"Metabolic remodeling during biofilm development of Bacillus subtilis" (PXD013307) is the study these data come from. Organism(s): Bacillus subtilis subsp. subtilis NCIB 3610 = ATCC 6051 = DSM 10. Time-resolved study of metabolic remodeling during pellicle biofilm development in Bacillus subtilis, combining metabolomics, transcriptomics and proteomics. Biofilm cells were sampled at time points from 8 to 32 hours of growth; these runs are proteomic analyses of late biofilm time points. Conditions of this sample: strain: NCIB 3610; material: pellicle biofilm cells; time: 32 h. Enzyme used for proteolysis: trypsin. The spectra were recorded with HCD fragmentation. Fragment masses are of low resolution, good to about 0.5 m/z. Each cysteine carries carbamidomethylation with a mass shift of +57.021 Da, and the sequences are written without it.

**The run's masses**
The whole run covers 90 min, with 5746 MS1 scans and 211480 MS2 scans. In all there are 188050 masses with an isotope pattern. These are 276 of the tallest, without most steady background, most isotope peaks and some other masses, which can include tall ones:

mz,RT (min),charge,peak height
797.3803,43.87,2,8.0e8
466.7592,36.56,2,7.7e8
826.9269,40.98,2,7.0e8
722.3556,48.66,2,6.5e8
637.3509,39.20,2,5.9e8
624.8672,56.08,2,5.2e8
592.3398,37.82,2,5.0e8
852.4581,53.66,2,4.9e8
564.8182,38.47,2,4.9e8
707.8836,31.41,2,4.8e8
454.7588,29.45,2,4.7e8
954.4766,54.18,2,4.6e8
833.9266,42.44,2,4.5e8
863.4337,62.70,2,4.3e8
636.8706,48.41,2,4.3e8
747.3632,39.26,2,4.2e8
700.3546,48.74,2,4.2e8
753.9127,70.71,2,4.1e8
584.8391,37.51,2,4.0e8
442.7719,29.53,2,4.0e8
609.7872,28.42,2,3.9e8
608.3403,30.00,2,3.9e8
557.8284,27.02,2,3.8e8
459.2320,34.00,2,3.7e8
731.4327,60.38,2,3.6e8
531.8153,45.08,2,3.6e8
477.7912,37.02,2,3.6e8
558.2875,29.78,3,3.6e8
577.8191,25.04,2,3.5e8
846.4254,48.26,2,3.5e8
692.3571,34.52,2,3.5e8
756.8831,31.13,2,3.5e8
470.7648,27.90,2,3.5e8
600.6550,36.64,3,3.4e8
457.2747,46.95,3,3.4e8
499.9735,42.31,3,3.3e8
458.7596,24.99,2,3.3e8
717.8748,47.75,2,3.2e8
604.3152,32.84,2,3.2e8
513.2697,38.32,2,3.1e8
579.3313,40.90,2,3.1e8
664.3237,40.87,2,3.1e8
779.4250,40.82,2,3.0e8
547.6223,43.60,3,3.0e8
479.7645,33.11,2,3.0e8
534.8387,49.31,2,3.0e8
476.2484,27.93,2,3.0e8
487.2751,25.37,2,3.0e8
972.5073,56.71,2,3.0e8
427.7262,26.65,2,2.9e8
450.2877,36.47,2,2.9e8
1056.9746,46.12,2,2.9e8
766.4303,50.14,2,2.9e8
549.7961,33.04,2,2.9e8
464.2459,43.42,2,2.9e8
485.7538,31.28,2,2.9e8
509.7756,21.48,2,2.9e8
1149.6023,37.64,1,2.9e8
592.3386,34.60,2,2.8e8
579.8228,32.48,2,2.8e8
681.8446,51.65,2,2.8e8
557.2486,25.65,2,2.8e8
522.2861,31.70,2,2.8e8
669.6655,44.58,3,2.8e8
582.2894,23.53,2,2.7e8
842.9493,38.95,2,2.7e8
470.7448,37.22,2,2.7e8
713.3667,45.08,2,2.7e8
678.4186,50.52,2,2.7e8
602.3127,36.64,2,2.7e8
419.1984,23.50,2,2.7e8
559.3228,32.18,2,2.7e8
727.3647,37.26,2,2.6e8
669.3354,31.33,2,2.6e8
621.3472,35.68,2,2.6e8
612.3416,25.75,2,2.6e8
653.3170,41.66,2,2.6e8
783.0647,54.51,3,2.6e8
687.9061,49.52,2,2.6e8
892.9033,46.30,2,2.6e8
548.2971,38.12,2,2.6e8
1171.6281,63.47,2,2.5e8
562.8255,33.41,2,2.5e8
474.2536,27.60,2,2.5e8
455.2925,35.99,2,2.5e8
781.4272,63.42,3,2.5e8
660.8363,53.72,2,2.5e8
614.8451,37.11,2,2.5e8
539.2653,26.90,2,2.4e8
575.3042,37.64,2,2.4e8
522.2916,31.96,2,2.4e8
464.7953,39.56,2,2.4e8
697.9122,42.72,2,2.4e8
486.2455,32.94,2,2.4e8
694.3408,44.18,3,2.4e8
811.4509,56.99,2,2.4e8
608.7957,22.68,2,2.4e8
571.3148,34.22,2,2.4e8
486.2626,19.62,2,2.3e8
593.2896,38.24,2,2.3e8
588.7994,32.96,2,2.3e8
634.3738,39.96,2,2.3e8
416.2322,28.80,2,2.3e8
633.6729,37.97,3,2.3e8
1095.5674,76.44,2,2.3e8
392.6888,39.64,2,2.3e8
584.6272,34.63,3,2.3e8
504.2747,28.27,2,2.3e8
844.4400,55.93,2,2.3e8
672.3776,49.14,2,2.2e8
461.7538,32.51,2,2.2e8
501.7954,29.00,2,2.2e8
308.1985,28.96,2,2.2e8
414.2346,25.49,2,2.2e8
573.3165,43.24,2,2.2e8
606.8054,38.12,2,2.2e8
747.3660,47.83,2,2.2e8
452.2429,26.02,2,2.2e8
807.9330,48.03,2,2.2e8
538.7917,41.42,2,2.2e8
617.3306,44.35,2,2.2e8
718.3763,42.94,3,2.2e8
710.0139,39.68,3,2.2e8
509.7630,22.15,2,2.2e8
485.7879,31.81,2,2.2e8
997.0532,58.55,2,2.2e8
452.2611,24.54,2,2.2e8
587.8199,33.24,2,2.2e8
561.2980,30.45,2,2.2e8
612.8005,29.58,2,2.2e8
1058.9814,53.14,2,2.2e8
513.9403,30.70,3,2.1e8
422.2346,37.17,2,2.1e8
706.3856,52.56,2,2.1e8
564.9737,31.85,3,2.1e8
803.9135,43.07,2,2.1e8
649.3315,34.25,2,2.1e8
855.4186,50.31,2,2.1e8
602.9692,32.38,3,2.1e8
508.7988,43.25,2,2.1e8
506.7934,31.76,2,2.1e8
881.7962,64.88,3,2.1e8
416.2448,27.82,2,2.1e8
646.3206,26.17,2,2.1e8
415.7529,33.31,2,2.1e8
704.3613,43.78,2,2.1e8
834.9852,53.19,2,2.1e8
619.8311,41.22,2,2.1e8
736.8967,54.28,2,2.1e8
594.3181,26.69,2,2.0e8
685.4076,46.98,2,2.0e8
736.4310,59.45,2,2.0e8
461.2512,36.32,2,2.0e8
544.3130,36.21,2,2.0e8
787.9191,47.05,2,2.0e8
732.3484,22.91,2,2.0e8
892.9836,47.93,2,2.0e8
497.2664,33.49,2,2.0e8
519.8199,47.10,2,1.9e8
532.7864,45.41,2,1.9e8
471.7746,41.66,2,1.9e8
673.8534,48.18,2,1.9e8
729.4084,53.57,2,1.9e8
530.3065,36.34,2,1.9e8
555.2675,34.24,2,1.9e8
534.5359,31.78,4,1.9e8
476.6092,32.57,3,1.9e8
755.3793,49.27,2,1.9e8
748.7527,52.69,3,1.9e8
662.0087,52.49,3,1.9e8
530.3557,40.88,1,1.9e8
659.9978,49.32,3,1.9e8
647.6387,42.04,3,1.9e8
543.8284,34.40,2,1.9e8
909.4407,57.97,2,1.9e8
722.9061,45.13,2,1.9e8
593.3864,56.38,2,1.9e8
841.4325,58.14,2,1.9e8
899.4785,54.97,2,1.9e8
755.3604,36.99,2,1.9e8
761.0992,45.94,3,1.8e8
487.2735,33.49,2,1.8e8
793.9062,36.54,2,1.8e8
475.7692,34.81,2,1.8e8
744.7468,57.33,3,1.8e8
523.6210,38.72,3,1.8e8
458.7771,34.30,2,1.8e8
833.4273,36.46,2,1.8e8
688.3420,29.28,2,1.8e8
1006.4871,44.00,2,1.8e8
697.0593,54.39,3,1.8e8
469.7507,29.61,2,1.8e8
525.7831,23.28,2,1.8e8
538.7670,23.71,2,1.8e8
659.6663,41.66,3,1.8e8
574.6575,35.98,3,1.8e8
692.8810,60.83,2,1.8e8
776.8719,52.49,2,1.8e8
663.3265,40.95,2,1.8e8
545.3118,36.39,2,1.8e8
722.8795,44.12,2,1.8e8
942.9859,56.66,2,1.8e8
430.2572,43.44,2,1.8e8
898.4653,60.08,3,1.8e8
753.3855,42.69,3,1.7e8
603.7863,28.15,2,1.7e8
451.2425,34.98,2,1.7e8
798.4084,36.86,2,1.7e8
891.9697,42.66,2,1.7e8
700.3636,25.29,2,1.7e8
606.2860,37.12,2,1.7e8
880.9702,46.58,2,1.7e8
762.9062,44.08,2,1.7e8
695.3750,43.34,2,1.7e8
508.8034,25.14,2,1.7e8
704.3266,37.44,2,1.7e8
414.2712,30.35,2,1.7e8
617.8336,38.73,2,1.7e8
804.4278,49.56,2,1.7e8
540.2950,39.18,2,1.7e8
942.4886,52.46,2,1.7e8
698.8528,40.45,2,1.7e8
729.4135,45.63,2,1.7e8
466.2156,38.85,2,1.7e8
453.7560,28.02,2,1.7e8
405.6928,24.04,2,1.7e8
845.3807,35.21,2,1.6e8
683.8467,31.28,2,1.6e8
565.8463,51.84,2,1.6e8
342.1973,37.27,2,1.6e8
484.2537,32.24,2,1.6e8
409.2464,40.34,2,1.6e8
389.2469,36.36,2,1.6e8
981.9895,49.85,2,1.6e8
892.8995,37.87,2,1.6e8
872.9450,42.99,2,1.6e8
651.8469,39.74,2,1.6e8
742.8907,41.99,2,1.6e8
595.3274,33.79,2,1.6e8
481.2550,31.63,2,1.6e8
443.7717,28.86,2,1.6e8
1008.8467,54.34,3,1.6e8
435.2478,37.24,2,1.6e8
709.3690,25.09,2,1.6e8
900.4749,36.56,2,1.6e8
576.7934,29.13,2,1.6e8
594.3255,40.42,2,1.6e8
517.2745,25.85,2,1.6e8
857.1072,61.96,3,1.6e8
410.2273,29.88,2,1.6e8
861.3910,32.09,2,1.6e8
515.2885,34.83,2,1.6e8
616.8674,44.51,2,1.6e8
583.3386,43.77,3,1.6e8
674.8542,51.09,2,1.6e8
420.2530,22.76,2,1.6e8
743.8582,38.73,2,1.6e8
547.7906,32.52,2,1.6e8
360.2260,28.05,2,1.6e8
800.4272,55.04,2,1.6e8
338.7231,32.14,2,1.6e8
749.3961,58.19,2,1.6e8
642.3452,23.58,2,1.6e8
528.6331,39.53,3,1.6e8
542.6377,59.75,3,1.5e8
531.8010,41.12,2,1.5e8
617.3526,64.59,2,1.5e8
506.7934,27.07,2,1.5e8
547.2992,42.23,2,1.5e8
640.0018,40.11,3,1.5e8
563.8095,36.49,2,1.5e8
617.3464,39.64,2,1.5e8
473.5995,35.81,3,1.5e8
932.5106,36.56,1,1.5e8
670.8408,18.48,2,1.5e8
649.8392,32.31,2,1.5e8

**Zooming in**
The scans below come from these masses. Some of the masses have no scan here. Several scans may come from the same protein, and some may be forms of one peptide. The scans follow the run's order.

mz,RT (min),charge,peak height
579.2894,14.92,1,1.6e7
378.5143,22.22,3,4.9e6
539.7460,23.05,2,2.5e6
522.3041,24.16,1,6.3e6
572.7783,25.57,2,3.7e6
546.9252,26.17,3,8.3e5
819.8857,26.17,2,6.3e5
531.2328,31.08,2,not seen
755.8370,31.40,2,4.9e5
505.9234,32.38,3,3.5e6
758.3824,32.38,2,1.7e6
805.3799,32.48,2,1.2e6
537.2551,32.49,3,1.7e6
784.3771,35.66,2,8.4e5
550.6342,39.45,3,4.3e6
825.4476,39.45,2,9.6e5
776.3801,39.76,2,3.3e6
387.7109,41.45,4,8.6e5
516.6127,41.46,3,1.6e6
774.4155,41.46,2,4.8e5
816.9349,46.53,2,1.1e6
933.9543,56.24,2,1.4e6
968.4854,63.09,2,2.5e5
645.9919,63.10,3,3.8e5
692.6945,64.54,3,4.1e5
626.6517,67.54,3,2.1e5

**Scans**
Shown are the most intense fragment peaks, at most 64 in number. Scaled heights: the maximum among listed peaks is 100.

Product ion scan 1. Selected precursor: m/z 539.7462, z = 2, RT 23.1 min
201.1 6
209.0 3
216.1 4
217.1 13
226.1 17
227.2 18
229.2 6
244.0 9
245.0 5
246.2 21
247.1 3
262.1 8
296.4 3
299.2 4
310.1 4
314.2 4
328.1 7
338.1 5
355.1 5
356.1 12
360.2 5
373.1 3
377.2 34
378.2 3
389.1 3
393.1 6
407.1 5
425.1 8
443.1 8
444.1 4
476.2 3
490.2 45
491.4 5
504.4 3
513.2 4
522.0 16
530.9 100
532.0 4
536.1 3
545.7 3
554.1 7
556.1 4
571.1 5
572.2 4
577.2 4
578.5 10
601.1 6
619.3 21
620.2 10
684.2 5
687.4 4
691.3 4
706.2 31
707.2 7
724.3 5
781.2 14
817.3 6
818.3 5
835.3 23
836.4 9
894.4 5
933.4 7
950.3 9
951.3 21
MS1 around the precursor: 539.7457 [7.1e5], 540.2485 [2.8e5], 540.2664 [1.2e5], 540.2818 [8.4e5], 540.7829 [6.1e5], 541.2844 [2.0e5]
Interpretation: QDESELMAR, 99%
Identified fragments:
530.9 → prec-H2O++
490.2 → y4+
377.2 → y3+
706.2 → y6+
835.3 → y7+
619.3 → y5+
246.2 → y2+
226.1 → b2-H2O+
356.1 → b3-NH3+
620.2 → y5+ isotope
950.3 → y8+
244.0 → b2+
836.4 → y7+ isotope
443.1 → b4-NH3+
707.2 → y6+ isotope
933.4 → y8-NH3+
229.2 → y2-NH3+
817.3 → y7-H2O+
355.1 → b3-H2O+
571.1 → b5-H2O+
684.2 → b6-H2O+
216.1 → a2+
310.1 → y5++
378.2 → y3+ isotope
373.1 → b3+

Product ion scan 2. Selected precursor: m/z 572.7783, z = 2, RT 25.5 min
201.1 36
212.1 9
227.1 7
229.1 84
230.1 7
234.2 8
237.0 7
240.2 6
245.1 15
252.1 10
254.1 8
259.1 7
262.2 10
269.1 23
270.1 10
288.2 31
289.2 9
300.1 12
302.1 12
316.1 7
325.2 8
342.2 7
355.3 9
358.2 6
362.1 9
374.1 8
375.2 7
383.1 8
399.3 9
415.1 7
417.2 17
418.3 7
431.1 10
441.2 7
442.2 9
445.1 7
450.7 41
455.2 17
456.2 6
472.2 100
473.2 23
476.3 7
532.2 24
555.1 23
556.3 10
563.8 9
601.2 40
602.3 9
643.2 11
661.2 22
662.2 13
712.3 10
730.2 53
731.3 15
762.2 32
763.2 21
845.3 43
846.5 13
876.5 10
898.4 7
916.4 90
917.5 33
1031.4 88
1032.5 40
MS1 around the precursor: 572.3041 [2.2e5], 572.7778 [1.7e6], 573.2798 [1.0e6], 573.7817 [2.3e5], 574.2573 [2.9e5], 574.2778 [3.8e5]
Interpretation: IDADEEPLSR, 99%
Identified fragments:
472.2 → y4+
916.4 → y8+
1031.4 → y9+
229.1 → b2+
730.2 → y6+
845.3 → y7+
1032.5 → y9+ isotope
601.2 → y5+
201.1 → a2+
917.5 → y8+ isotope
473.2 → y4+ isotope
455.2 → y4-NH3+
731.3 → y6+ isotope
245.1 → y2-NH3+
300.1 → b3+
712.3 → y6-H2O+
262.2 → y2+
602.3 → y5+ isotope
563.8 → prec-H2O++
415.1 → b4+
375.2 → y3+
898.4 → y8-H2O+
358.2 → y3-NH3+
456.2 → y4-NH3+ isotope

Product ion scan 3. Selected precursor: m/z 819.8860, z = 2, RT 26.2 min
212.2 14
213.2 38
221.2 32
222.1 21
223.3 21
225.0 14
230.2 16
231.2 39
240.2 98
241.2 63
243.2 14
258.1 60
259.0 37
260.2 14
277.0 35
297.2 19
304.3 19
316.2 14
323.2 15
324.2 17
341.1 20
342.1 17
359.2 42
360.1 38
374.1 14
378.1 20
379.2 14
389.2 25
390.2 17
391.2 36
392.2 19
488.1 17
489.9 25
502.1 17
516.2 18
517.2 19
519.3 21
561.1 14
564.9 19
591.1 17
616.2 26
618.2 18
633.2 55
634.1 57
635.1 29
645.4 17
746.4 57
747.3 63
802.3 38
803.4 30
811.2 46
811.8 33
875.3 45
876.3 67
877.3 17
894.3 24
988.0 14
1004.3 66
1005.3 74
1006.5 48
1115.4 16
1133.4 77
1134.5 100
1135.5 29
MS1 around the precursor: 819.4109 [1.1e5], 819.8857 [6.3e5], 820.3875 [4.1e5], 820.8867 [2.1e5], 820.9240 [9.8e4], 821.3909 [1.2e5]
Interpretation: KETFEEEINQSER, 99%
Identified fragments:
240.2 → b2-H2O+
1133.4 → y9+
876.3 → b7-NH3+
1004.3 → y8+
258.1 → b2+
746.4 → y6+
633.2 → y5+
811.2 → prec-H2O++
875.3 → y7+
359.2 → b3+
391.2 → y3+
616.2 → y5-NH3+
519.3 → y4+
341.1 → b3-H2O+
618.2 → b5-NH3+
877.3 → b7-NH3+ isotope
230.2 → a2+

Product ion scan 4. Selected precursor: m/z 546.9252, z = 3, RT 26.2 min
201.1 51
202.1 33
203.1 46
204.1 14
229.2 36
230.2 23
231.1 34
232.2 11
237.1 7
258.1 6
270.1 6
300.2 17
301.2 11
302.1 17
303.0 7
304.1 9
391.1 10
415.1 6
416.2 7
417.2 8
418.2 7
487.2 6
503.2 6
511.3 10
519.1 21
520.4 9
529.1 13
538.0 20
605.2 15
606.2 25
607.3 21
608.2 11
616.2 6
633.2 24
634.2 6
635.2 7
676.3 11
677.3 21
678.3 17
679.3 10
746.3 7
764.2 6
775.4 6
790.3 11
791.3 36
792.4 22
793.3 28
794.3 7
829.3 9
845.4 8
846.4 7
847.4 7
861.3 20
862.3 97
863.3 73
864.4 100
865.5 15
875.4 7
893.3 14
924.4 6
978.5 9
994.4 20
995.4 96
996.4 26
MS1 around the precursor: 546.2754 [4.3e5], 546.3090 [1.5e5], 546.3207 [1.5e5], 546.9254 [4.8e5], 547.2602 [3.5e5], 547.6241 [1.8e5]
The same neutral mass as scan 3, at another charge and at about the same time. Recurring here: scan 3's b2+, y3+, y4+ and y5+.
Interpretation: KETFEEEINQSER, 90%
Identified fragments:
633.2 → y5+
519.1 → y4+
893.3 → b7+
391.1 → y3+
304.1 → y2+
635.2 → b5+
258.1 → b2+
764.2 → b6+
634.2 → y5+ isotope

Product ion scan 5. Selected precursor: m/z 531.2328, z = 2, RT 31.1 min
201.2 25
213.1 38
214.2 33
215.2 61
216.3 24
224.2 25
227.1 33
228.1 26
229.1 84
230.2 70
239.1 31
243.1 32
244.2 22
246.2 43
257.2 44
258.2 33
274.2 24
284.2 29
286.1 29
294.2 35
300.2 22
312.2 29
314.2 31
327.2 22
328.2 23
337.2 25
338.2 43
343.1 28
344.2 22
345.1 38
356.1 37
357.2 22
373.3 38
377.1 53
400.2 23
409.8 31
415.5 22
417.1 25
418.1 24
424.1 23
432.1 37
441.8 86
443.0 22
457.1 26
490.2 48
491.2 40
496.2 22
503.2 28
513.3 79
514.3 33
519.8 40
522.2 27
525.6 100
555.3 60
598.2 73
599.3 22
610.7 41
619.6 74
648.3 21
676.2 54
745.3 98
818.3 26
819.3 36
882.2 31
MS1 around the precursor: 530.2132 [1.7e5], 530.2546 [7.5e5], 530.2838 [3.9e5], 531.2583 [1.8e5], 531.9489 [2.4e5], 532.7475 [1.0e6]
Against scan 1, the neutral mass is about 17.03 Da lighter. Recurring here: that scan's y2+, y3+, y4+ and y5+. Moved by the same mass: that scan's b2+ to 227.1, b3+ to 356.1.
Interpretation: [Gln->pyro-Glu]-QDESELMAR, 99%
Identified fragments:
619.6 → y5+
377.1 → y3+
490.2 → y4+
338.2 → b3-H2O+
246.2 → y2+
356.1 → b3+
227.1 → b2+
522.2 → prec-H2O++
328.2 → a3+

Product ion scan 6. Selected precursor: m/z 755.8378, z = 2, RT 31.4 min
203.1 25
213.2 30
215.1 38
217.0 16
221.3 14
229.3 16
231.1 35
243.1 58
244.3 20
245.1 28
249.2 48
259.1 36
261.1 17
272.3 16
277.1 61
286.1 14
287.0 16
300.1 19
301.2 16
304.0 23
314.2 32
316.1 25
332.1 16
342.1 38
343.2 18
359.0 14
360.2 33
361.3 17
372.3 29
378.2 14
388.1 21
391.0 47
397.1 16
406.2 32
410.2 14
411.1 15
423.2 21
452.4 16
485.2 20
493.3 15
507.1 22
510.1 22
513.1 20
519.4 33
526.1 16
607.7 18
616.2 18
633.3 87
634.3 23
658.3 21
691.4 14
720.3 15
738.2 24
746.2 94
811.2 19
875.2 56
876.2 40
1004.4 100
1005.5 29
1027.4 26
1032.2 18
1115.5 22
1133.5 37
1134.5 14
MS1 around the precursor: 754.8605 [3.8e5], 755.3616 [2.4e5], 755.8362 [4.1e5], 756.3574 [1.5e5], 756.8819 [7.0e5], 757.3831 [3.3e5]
Compared with scan 4, this peptide measures about 128.09 Da lighter. Recurring here: scan 4's y2+, y3+, y4+ and y5+. Moved by the same mass: that scan's b5+ to 507.1 (b4+ here).
Interpretation: ETFEEEINQSER, 99%
Identified fragments:
1004.4 → y8+
746.2 → y6+
633.3 → y5+
875.2 → y7+
391.0 → y3+
876.2 → y7+ isotope
1133.5 → y9+
231.1 → b2+
360.2 → b3-H2O+
519.4 → y4+
1005.5 → y8+ isotope
203.1 → a2+
634.3 → y5+ isotope
304.0 → y2+
507.1 → b4+
1115.5 → y9-H2O+
616.2 → y5-NH3+
287.0 → y2-NH3+
691.4 → y11++
1134.5 → y9+ isotope
286.1 → y2-H2O+
378.2 → b3+

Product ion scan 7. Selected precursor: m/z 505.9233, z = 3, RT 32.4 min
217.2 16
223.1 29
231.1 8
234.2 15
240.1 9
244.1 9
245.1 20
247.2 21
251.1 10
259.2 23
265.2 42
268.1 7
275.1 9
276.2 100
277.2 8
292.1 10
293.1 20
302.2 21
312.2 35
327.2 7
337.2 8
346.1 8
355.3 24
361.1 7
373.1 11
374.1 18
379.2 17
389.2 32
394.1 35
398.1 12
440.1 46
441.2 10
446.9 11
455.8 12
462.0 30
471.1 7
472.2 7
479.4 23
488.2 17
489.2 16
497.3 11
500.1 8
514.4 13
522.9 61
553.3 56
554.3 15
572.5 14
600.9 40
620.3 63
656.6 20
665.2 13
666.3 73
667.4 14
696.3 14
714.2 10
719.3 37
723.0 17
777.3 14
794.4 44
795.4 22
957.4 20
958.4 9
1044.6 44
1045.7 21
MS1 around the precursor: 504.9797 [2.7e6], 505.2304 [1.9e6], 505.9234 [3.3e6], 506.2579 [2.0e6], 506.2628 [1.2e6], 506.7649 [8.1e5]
Interpretation: ADEGVSYQLLQHR, 99%
Identified fragments:
666.3 → y5+
522.9 → y8++
553.3 → y4+
440.1 → y3+
794.4 → y6+
1044.6 → y8+
600.9 → y10++
312.2 → y2+
479.4 → y7++
795.4 → y6+ isotope
1045.7 → y8+ isotope
957.4 → y7+
723.0 → y12++
554.3 → y4+ isotope
572.5 → y9++
667.4 → y5+ isotope
665.2 → y11++
398.1 → y6++
373.1 → b4+
441.2 → y3+ isotope
958.4 → y7+ isotope
500.1 → prec-H2O+++

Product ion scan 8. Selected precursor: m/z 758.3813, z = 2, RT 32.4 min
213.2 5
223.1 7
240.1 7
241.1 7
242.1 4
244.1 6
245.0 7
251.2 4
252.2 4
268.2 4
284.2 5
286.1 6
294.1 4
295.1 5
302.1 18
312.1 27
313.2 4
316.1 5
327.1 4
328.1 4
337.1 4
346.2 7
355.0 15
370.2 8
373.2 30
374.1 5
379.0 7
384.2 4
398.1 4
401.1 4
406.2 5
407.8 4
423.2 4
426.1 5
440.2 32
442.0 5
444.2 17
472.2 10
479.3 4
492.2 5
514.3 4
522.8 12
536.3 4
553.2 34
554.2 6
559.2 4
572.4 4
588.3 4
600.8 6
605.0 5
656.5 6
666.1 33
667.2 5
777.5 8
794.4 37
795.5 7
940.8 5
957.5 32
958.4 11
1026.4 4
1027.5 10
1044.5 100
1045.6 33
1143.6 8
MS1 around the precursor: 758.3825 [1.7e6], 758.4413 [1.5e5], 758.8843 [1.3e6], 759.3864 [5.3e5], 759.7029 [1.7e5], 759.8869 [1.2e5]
The same neutral mass as scan 7, at another charge and at about the same time. Shared peaks include that scan's y4+, y6+, y7+, y7++, y8+, y8++, y9++ and y10++.
Interpretation: ADEGVSYQLLQHR, 99%
Identified fragments:
1044.5 → y8+
794.4 → y6+
553.2 → y4+
1045.6 → y8+ isotope
957.5 → y7+
440.2 → y3+
373.2 → b4+
312.1 → y2+
444.2 → a5+
355.0 → b4-H2O+
522.8 → y8++
958.4 → y7+ isotope
472.2 → b5+
1027.5 → y8-NH3+
1143.6 → y9+
795.5 → y6+ isotope
600.8 → y10++
554.2 → y4+ isotope
295.1 → y2-NH3+
374.1 → b4+ isotope
316.1 → b3+
559.2 → b6+
423.2 → y3-NH3+
536.3 → y4-NH3+
294.1 → y2-H2O+
572.4 → y9++
479.3 → y7++

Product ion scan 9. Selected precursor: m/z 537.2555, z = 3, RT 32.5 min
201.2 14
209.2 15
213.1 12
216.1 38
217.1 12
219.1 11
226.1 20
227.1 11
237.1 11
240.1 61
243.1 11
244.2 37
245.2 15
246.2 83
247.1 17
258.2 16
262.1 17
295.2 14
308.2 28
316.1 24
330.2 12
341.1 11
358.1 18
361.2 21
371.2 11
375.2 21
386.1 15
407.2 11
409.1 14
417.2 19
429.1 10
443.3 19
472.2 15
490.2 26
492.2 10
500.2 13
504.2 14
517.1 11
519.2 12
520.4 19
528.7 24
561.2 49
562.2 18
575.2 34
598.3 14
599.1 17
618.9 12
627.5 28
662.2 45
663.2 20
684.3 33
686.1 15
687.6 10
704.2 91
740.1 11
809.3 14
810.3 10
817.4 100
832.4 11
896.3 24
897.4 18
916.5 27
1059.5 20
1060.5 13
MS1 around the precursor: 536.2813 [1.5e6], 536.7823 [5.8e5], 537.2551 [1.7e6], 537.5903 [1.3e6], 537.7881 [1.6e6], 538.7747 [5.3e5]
Interpretation: NELGHYSFTAEDVK, 99%
Identified fragments:
246.2 → y2+
561.2 → y5+
662.2 → y6+
216.1 → a2+
244.2 → b2+
684.3 → y12++
627.5 → y11++
490.2 → y4+
896.3 → y8+
361.2 → y3+
663.2 → y6+ isotope
1059.5 → y9+
226.1 → b2-H2O+
562.2 → y5+ isotope
599.1 → y10++
472.2 → y4-H2O+
809.3 → y7+
1060.5 → y9+ isotope

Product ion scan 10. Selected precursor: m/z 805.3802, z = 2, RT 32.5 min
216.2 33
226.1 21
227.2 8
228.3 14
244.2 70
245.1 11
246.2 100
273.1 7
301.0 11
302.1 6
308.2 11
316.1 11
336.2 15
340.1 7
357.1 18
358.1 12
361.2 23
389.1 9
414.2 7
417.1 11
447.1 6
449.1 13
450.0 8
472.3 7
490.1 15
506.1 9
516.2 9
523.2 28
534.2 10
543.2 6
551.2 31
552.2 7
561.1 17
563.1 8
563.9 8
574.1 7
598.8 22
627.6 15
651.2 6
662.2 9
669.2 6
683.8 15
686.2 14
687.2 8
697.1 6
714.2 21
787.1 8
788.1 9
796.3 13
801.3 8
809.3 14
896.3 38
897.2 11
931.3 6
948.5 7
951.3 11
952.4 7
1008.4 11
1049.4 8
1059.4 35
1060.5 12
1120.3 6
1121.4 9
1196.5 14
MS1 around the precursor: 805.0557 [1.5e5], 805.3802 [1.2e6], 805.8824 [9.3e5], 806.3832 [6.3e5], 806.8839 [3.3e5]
Same neutral mass as scan 9, in a different charge state and at about the same time. Shared peaks include scan 9's y4+, y5+, y6+, y7+, y8+, y9+, y10++ and y12++.
Interpretation: NELGHYSFTAEDVK, 99%
Identified fragments:
246.2 → y2+
244.2 → b2+
896.3 → y8+
1059.4 → y9+
216.2 → a2+
551.2 → b5+
523.2 → a5+
361.2 → y3+
598.8 → y10++
714.2 → b6+
357.1 → b3+
561.1 → y5+
490.1 → y4+
683.8 → y12++
686.2 → a6+
809.3 → y7+
1196.5 → y10+
796.3 → prec-H2O++
1060.5 → y9+ isotope
897.2 → y8+ isotope
534.2 → b5-NH3+
662.2 → y6+
1049.4 → b9+
801.3 → b7+
472.3 → y4-H2O+
948.5 → b8+
340.1 → b3-NH3+
414.2 → b4+
552.2 → b5+ isotope
931.3 → b8-NH3+
1120.3 → b10+
543.2 → y5-H2O+

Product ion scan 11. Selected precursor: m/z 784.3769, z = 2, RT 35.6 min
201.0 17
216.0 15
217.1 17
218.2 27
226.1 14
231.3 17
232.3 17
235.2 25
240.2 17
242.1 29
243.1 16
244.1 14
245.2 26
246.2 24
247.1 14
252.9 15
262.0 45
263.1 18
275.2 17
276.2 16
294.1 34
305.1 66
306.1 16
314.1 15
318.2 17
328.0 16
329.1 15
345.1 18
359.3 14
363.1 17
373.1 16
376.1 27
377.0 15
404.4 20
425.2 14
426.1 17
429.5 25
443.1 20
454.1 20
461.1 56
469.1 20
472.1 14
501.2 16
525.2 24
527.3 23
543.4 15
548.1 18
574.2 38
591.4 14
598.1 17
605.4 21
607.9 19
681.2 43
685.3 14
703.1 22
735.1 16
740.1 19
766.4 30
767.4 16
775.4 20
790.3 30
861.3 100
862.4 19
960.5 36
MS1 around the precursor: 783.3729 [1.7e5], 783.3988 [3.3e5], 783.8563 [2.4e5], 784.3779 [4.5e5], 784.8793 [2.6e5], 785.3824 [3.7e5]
Interpretation: M[Oxidation]NTNMVASELGVSAK, 98%
Identified fragments:
861.3 → y9+
305.1 → y3+
461.1 → y5+
262.0 → b2+
574.2 → y6+
960.5 → y10+
790.3 → y8+
218.2 → y2+
404.4 → y4+
775.4 → prec-H2O++
607.9 → b5+
862.4 → y9+ isotope
345.1 → b3-H2O+
363.1 → b3+
201.0 → y2-NH3+
685.3 → y7-H2O+

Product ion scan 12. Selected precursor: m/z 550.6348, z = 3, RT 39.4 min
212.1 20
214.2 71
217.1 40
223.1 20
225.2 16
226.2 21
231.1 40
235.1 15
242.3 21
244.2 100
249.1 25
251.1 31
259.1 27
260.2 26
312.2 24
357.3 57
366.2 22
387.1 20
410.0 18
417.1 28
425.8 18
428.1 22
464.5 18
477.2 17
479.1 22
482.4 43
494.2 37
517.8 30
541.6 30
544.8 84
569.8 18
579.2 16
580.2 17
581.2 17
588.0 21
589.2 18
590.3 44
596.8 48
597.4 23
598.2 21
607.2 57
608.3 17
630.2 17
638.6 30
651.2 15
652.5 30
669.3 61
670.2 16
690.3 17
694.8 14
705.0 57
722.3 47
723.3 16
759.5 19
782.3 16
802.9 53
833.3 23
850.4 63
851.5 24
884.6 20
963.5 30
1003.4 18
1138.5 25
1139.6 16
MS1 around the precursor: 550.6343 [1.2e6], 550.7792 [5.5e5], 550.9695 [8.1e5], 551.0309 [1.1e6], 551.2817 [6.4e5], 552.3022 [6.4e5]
Interpretation: QISEGTAIQDIHLPK, 99%
Identified fragments:
244.2 → y2+
544.8 → prec-H2O+++
214.2 → a2+
850.4 → y7+
705.0 → y13++
607.2 → y5+
357.3 → y3+
596.8 → y11++
722.3 → y6+
482.4 → y8++
494.2 → y4+
517.8 → y9++
963.5 → y8+
1138.5 → b11-H2O+
851.5 → y7+ isotope
242.3 → b2+
226.2 → y2-H2O+
569.8 → b11-H2O++
425.8 → y7++
477.2 → y4-NH3+
608.3 → y5+ isotope
579.2 → b11++
1139.6 → b11-H2O+ isotope
723.3 → y6+ isotope
782.3 → b8-H2O+
694.8 → b13-H2O++

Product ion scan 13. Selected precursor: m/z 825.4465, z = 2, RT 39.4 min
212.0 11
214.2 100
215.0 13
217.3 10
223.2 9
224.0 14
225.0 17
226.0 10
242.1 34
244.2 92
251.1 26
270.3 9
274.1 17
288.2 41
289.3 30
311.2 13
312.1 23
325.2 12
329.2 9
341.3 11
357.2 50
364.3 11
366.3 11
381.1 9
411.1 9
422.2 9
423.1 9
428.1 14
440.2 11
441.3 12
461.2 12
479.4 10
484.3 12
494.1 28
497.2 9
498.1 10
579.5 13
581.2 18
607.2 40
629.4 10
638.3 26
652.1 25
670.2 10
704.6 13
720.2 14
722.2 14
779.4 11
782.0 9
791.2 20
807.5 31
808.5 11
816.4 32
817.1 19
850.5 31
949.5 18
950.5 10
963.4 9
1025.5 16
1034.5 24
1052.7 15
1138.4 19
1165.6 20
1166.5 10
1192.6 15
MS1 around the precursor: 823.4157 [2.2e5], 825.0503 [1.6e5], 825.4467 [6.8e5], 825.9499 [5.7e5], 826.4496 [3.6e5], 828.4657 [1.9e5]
Same neutral mass as scan 12, in a different charge state and at about the same time. Shared peaks include that scan's b2+, y2+, y3+, y4+, y5+, y6+, y7+ and y8+.
Interpretation: QISEGTAIQDIHLPK, 99%
Identified fragments:
214.2 → a2+
244.2 → y2+
357.2 → y3+
607.2 → y5+
242.1 → b2+
816.4 → prec-H2O++
850.5 → y7+
494.1 → y4+
1034.5 → y9+
312.1 → b3-NH3+
1138.4 → b11-H2O+
225.0 → b2-NH3+
1025.5 → b10-H2O+
1192.6 → y11+
224.0 → b2-H2O+
722.2 → y6+
311.2 → b3-H2O+
440.2 → b4-H2O+
670.2 → b7-NH3+
498.1 → b5-NH3+
329.2 → b3+
497.2 → b5-H2O+
963.4 → y8+

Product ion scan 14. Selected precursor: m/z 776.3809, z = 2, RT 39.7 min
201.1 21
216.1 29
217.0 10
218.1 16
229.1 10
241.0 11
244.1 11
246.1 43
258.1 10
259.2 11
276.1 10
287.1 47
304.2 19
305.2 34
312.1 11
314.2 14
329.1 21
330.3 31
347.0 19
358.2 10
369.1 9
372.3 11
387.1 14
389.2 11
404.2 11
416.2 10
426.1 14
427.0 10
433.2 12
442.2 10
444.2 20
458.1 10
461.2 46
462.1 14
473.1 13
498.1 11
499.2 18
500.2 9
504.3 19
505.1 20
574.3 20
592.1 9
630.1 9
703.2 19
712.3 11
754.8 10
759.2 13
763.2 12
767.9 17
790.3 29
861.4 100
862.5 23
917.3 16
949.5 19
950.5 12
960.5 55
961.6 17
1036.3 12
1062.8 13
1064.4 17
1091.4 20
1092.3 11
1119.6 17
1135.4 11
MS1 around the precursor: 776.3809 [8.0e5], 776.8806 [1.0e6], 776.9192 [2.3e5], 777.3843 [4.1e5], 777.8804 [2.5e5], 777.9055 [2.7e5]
Relative to scan 11, this peptide measures about 15.99 Da lighter. The peaks in common include that scan's y3+, y4+, y6+, y8+, y9+ and y10+. Shifted by that mass: that scan's b2+ to 246.1, b3+ to 347.0, b5+ to 592.1.
Interpretation: MNTNMVASELGVSAK, 99%
Identified fragments:
861.4 → y9+
960.5 → y10+
287.1 → y3-H2O+
461.2 → y5+ or b4+
246.1 → b2+
305.2 → y3+
790.3 → y8+
862.5 → y9+ isotope
329.1 → b3-H2O+
201.1 → y2-NH3+
444.2 → b4-NH3+ or y5-NH3+
1091.4 → y11+ or b10+
574.3 → y6+
347.0 → b3+
703.2 → y7+
961.6 → y10+ isotope
218.1 → y2+ or a2+
404.2 → y4+
229.1 → b2-NH3+
592.1 → b5+

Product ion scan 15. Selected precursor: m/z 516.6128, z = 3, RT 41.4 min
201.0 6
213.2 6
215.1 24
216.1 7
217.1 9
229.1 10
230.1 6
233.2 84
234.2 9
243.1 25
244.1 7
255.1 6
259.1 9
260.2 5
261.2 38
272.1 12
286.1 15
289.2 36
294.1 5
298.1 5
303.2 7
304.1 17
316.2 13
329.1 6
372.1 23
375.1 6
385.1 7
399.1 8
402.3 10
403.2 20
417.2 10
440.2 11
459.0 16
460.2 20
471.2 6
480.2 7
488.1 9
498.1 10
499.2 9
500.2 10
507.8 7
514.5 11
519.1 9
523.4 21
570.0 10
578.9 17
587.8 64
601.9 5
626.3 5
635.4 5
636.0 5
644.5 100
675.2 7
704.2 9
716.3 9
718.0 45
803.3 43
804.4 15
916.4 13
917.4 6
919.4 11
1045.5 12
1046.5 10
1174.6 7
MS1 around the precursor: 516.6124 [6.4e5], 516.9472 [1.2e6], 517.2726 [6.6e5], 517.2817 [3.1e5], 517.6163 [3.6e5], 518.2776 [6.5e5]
Interpretation: LFLEEISEFHRK, 99%
Identified fragments:
644.5 → y10++
233.2 → a2+
587.8 → y9++
718.0 → y11++
803.3 → y6+
261.2 → b2+
243.1 → b2-H2O+
523.4 → y8++
578.9 → y9-H2O++
459.0 → y7++
804.4 → y6+ isotope
286.1 → y2-NH3+
916.4 → y7+
1045.5 → y8+
440.2 → y3+
402.3 → y6++
417.2 → b7++
716.3 → y5+
303.2 → y2+
1174.6 → y9+
917.4 → y7+ isotope
294.1 → y4++
635.4 → y10-H2O++

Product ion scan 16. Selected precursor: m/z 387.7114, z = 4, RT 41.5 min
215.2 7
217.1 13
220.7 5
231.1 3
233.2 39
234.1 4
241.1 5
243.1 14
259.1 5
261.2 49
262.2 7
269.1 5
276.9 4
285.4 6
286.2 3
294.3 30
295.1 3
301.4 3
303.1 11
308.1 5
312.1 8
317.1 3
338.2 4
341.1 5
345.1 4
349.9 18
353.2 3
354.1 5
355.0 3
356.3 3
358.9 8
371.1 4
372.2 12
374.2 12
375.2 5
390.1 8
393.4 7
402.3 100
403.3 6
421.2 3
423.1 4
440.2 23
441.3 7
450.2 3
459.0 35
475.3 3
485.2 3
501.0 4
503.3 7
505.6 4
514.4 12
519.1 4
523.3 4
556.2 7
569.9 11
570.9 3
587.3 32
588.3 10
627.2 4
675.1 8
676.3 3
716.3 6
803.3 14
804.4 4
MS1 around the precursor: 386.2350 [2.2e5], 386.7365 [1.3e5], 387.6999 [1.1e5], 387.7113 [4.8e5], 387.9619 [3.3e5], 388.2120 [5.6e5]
The same neutral mass as scan 15, at another charge and at about the same time. The peaks in common include that scan's b2+, y2+, y3+, y4++, y5+, y6+, y6++ and y7++.
Interpretation: LFLEEISEFHRK, 99%
Identified fragments:
402.3 → y6++
261.2 → b2+
233.2 → a2+
459.0 → y7++
587.3 → y4+
294.3 → y4++
440.2 → y3+
243.1 → b2-H2O+
803.3 → y6+
514.4 → y8-H2O++
374.2 → b3+
303.1 → y2+
588.3 → y4+ isotope
441.3 → y3+ isotope
503.3 → b4+
716.3 → y5+
804.4 → y6+ isotope

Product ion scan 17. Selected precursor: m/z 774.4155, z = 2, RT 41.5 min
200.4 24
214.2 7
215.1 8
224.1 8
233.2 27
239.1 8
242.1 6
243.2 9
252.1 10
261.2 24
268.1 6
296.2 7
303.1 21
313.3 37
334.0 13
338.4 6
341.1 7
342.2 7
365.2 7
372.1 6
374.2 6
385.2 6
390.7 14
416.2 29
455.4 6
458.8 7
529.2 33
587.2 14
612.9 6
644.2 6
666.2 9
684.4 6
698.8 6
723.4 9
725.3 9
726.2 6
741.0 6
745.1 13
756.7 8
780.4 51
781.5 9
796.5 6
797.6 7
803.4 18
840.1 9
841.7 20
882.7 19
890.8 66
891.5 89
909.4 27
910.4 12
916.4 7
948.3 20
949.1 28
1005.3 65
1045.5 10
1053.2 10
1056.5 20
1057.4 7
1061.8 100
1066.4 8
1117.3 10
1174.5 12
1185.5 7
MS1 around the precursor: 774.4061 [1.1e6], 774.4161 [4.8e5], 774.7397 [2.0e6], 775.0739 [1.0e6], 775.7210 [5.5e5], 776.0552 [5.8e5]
Same neutral mass as scan 16, in a different charge state and at about the same time. Recurring here: scan 16's b2+, b3+, y2+, y4+, y6+ and y7++.
Interpretation: LFLEEISEFHRK, 90%
Identified fragments:
233.2 → a2+
261.2 → b2+
303.1 → y2+
803.4 → y6+
587.2 → y4+
745.1 → b6+
1174.5 → y9+
1045.5 → y8+
243.2 → b2-H2O+
458.8 → y7++
916.4 → y7+
644.2 → y10++
374.2 → b3+

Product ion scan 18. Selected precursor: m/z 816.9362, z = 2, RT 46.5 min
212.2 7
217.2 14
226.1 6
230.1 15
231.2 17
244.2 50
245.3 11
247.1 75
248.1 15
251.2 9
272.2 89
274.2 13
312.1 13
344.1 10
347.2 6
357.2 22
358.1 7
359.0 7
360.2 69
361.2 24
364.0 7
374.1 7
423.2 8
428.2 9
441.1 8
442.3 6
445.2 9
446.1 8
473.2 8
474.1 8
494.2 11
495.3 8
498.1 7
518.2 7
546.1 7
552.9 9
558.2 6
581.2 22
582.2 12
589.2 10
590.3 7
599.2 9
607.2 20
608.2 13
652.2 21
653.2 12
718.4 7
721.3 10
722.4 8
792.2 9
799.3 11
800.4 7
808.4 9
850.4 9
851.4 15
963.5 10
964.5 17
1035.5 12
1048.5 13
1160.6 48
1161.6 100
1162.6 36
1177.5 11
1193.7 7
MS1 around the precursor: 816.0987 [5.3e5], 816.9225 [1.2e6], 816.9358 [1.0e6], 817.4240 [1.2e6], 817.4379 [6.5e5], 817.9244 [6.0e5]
Relative to scan 13, the neutral mass is about 17.02 Da lighter. Shared peaks include that scan's y2+, y3+, y4+, y5+, y7+ and y8+. Shifted by that mass: that scan's b3+ to 312.1.
Interpretation: [Gln->pyro-Glu]-QISEGTAIQDIHLPK, 99%
Identified fragments:
244.2 → y2+
581.2 → b6-H2O+
357.2 → y3+
652.2 → b7-H2O+
607.2 → y5+
312.1 → b3+
494.2 → y4+
589.2 → y5-H2O+
963.5 → y8+
850.4 → y7+
599.2 → b6+
423.2 → b4-H2O+
441.1 → b4+
498.1 → b5+
358.1 → y3+ isotope
226.1 → y2-H2O+

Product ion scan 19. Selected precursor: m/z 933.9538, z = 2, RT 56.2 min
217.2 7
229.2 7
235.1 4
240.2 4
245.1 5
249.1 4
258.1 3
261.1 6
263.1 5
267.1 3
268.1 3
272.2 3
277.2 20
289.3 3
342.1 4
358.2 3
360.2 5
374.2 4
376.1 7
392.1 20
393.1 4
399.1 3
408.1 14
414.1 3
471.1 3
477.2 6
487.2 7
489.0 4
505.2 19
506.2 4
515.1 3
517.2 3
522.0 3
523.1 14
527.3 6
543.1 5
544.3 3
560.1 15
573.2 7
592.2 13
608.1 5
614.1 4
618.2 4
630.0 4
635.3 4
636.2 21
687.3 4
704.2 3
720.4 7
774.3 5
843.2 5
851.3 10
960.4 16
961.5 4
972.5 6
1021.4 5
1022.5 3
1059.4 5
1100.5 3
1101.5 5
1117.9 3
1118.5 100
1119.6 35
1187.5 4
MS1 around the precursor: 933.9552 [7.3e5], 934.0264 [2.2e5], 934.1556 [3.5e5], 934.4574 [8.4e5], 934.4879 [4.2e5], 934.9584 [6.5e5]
Interpretation: LDFEMIPGIMQSTQEK, 99%
Identified fragments:
1118.5 → y10+
1119.6 → y10+ isotope
636.2 → b5+
505.2 → b4+ or y4+
560.1 → y10++
592.2 → y5+
851.3 → y7+
376.1 → b3+
720.4 → y6+
229.2 → b2+
477.2 → a4+
1021.4 → y9+
1101.5 → y10-NH3+
618.2 → b5-H2O+
358.2 → b3-H2O+
1100.5 → y10-H2O+
1022.5 → y9+ isotope
258.1 → y2-H2O+

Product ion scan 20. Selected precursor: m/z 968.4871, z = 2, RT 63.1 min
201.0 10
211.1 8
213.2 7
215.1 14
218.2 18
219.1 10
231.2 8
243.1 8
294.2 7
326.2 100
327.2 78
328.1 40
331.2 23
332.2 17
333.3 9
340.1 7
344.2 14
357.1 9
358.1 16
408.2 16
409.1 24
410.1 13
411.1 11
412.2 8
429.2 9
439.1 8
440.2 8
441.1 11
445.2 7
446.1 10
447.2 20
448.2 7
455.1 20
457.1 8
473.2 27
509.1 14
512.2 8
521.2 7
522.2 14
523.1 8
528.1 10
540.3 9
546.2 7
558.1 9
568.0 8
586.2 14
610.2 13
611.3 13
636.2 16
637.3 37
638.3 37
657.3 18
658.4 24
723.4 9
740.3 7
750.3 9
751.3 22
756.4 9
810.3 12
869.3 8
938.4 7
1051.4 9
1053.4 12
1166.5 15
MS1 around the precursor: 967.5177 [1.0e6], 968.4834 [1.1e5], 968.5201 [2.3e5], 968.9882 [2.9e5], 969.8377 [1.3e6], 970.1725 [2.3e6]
Interpretation: EIDDILADLQSLTSQM[Oxidation]K, 99%
Identified fragments:
473.2 → b4+
455.1 → b4-H2O+
358.1 → b3+
1166.5 → y10+
215.1 → a2+
586.2 → b5+
509.1 → y4+
610.2 → y5+
810.3 → y7+
723.4 → y6+
1051.4 → y9+
243.1 → b2+
294.2 → y2+
445.2 → a4+
938.4 → y8+
340.1 → b3-H2O+

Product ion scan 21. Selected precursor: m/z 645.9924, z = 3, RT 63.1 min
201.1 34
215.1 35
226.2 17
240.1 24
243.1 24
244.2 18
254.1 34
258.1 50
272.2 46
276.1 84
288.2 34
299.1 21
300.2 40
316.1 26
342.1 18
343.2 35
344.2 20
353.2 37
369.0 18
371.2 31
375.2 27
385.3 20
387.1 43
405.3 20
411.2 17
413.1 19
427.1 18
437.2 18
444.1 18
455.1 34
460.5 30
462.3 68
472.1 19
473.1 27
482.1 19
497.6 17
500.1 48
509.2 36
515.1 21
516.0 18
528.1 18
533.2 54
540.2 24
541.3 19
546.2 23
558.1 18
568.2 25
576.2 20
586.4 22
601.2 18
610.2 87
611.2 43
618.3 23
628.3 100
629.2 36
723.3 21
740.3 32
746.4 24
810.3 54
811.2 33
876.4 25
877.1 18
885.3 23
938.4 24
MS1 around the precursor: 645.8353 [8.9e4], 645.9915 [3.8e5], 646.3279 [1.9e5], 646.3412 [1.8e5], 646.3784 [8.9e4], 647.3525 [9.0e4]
Same neutral mass as scan 20, at another charge and at about the same time. The peaks in common include scan 20's b2+, b4+, y4+, y5+, y6+, y7+ and y8+.
Interpretation: EIDDILADLQSLTSQM[Oxidation]K, 99%
Identified fragments:
610.2 → y5+
276.1 → y2-H2O+
810.3 → y7+
500.1 → b9++
611.2 → y5+ isotope
509.2 → y4+
215.1 → a2+
811.2 → y7+ isotope
473.1 → b4+
568.2 → b5-H2O+
243.1 → b2+
938.4 → y8+
885.3 → b8+
723.3 → y6+

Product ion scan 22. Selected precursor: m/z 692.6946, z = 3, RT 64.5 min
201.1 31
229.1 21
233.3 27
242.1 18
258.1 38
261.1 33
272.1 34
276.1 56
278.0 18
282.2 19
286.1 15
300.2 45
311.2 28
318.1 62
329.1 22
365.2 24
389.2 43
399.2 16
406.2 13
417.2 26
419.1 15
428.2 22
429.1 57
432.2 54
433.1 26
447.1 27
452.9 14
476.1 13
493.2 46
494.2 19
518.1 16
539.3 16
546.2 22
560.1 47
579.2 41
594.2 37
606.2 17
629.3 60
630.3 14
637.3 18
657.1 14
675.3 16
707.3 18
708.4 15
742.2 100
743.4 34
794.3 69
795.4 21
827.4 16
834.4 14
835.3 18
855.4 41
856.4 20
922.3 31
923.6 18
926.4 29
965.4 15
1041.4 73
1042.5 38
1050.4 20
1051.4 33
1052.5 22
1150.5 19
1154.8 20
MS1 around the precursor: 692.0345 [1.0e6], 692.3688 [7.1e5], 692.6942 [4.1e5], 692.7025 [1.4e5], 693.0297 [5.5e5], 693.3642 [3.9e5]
Interpretation: REIDDILADLQSLTSQMK, 99%
Identified fragments:
742.2 → b6+
1041.4 → b9+
794.3 → y7+
629.3 → b5+
493.2 → y4+
855.4 → b7+
1042.5 → b9+ isotope
258.1 → a2+
594.2 → y5+
743.4 → b6+ isotope
922.3 → y8+
926.4 → b8+
428.2 → b7++
795.4 → y7+ isotope
856.4 → b7+ isotope
494.2 → y4+ isotope
1150.5 → y10+
278.0 → y2+
707.3 → y6+
399.2 → b3+
518.1 → y9++
286.1 → b2+
965.4 → b17++
630.3 → b5+ isotope
476.1 → y4-NH3+
406.2 → y3+

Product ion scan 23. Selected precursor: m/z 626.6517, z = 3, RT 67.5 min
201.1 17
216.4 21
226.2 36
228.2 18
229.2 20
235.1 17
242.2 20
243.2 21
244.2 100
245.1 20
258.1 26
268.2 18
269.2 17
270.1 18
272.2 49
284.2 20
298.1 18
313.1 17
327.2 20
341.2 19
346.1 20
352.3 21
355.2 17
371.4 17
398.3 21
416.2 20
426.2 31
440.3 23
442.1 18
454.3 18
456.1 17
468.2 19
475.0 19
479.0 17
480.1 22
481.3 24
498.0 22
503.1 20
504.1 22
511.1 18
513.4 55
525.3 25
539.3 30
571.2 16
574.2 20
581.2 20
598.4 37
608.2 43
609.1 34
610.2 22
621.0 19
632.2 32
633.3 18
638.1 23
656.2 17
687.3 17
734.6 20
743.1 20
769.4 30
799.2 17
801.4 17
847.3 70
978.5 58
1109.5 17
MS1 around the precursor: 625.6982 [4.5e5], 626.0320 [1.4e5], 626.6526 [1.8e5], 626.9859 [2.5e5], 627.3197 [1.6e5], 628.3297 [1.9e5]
Interpretation: LALAGLVMMMSQEAGMPK, 99%
Identified fragments:
244.2 → y2+
847.3 → y8+
978.5 → y9+
632.2 → y6+
426.2 → b5+
539.3 → b6+
769.4 → b8+
503.1 → y5+
341.2 → a4+
270.1 → a3+
298.1 → b3+
1109.5 → y10+

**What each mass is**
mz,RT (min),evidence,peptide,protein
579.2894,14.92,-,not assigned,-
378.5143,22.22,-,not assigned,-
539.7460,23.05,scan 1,QDESELMAR,racA
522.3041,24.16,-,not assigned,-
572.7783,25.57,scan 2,IDADEEPLSR,yebC
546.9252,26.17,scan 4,KETFEEEINQSER,yebC
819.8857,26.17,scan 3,KETFEEEINQSER,yebC
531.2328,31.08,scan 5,[Gln->pyro-Glu]-QDESELMAR,racA
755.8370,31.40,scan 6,ETFEEEINQSER,yebC
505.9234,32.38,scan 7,ADEGVSYQLLQHR,racA
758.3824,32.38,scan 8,ADEGVSYQLLQHR,racA
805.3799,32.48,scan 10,NELGHYSFTAEDVK,racA
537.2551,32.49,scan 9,NELGHYSFTAEDVK,racA
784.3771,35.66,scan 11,M[Oxidation]NTNMVASELGVSAK,racA
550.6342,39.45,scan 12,QISEGTAIQDIHLPK,racA
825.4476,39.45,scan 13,QISEGTAIQDIHLPK,racA
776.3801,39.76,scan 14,MNTNMVASELGVSAK,racA
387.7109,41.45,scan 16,LFLEEISEFHRK,pksG
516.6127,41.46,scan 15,LFLEEISEFHRK,pksG
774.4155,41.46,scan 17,LFLEEISEFHRK,pksG
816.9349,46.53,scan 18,[Gln->pyro-Glu]-QISEGTAIQDIHLPK,racA
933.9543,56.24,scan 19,LDFEMIPGIMQSTQEK,pksG
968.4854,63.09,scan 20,EIDDILADLQSLTSQM[Oxidation]K,racA
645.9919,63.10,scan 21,EIDDILADLQSLTSQM[Oxidation]K,racA
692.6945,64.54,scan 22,REIDDILADLQSLTSQMK,racA
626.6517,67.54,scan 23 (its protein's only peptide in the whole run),LALAGLVMMMSQEAGMPK,ythQ (rests on one peptide)

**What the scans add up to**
- Scans 1, 5, 7, 8, 9, 10, 11, 12, 13, 14, 18, 20, 21 and 22: 7 peptides of Chromosome-anchoring protein RacA (racA, P45870). These scans cover residues 1-15, 31-44, 52-66, 102-110 and 122-152 of its 184 residues.
- Scans 2, 3, 4 and 6: 3 peptides of Uncharacterized protein YebC (yebC, O34341). These scans cover residues 6-28 of its 267 residues.
- Scans 15, 16, 17 and 19: 2 peptides of Polyketide biosynthesis 3-hydroxy-3-methylglutaryl-ACP synthase PksG (pksG, P40830). These scans cover residues 386-401 and 404-415 of its 420 residues.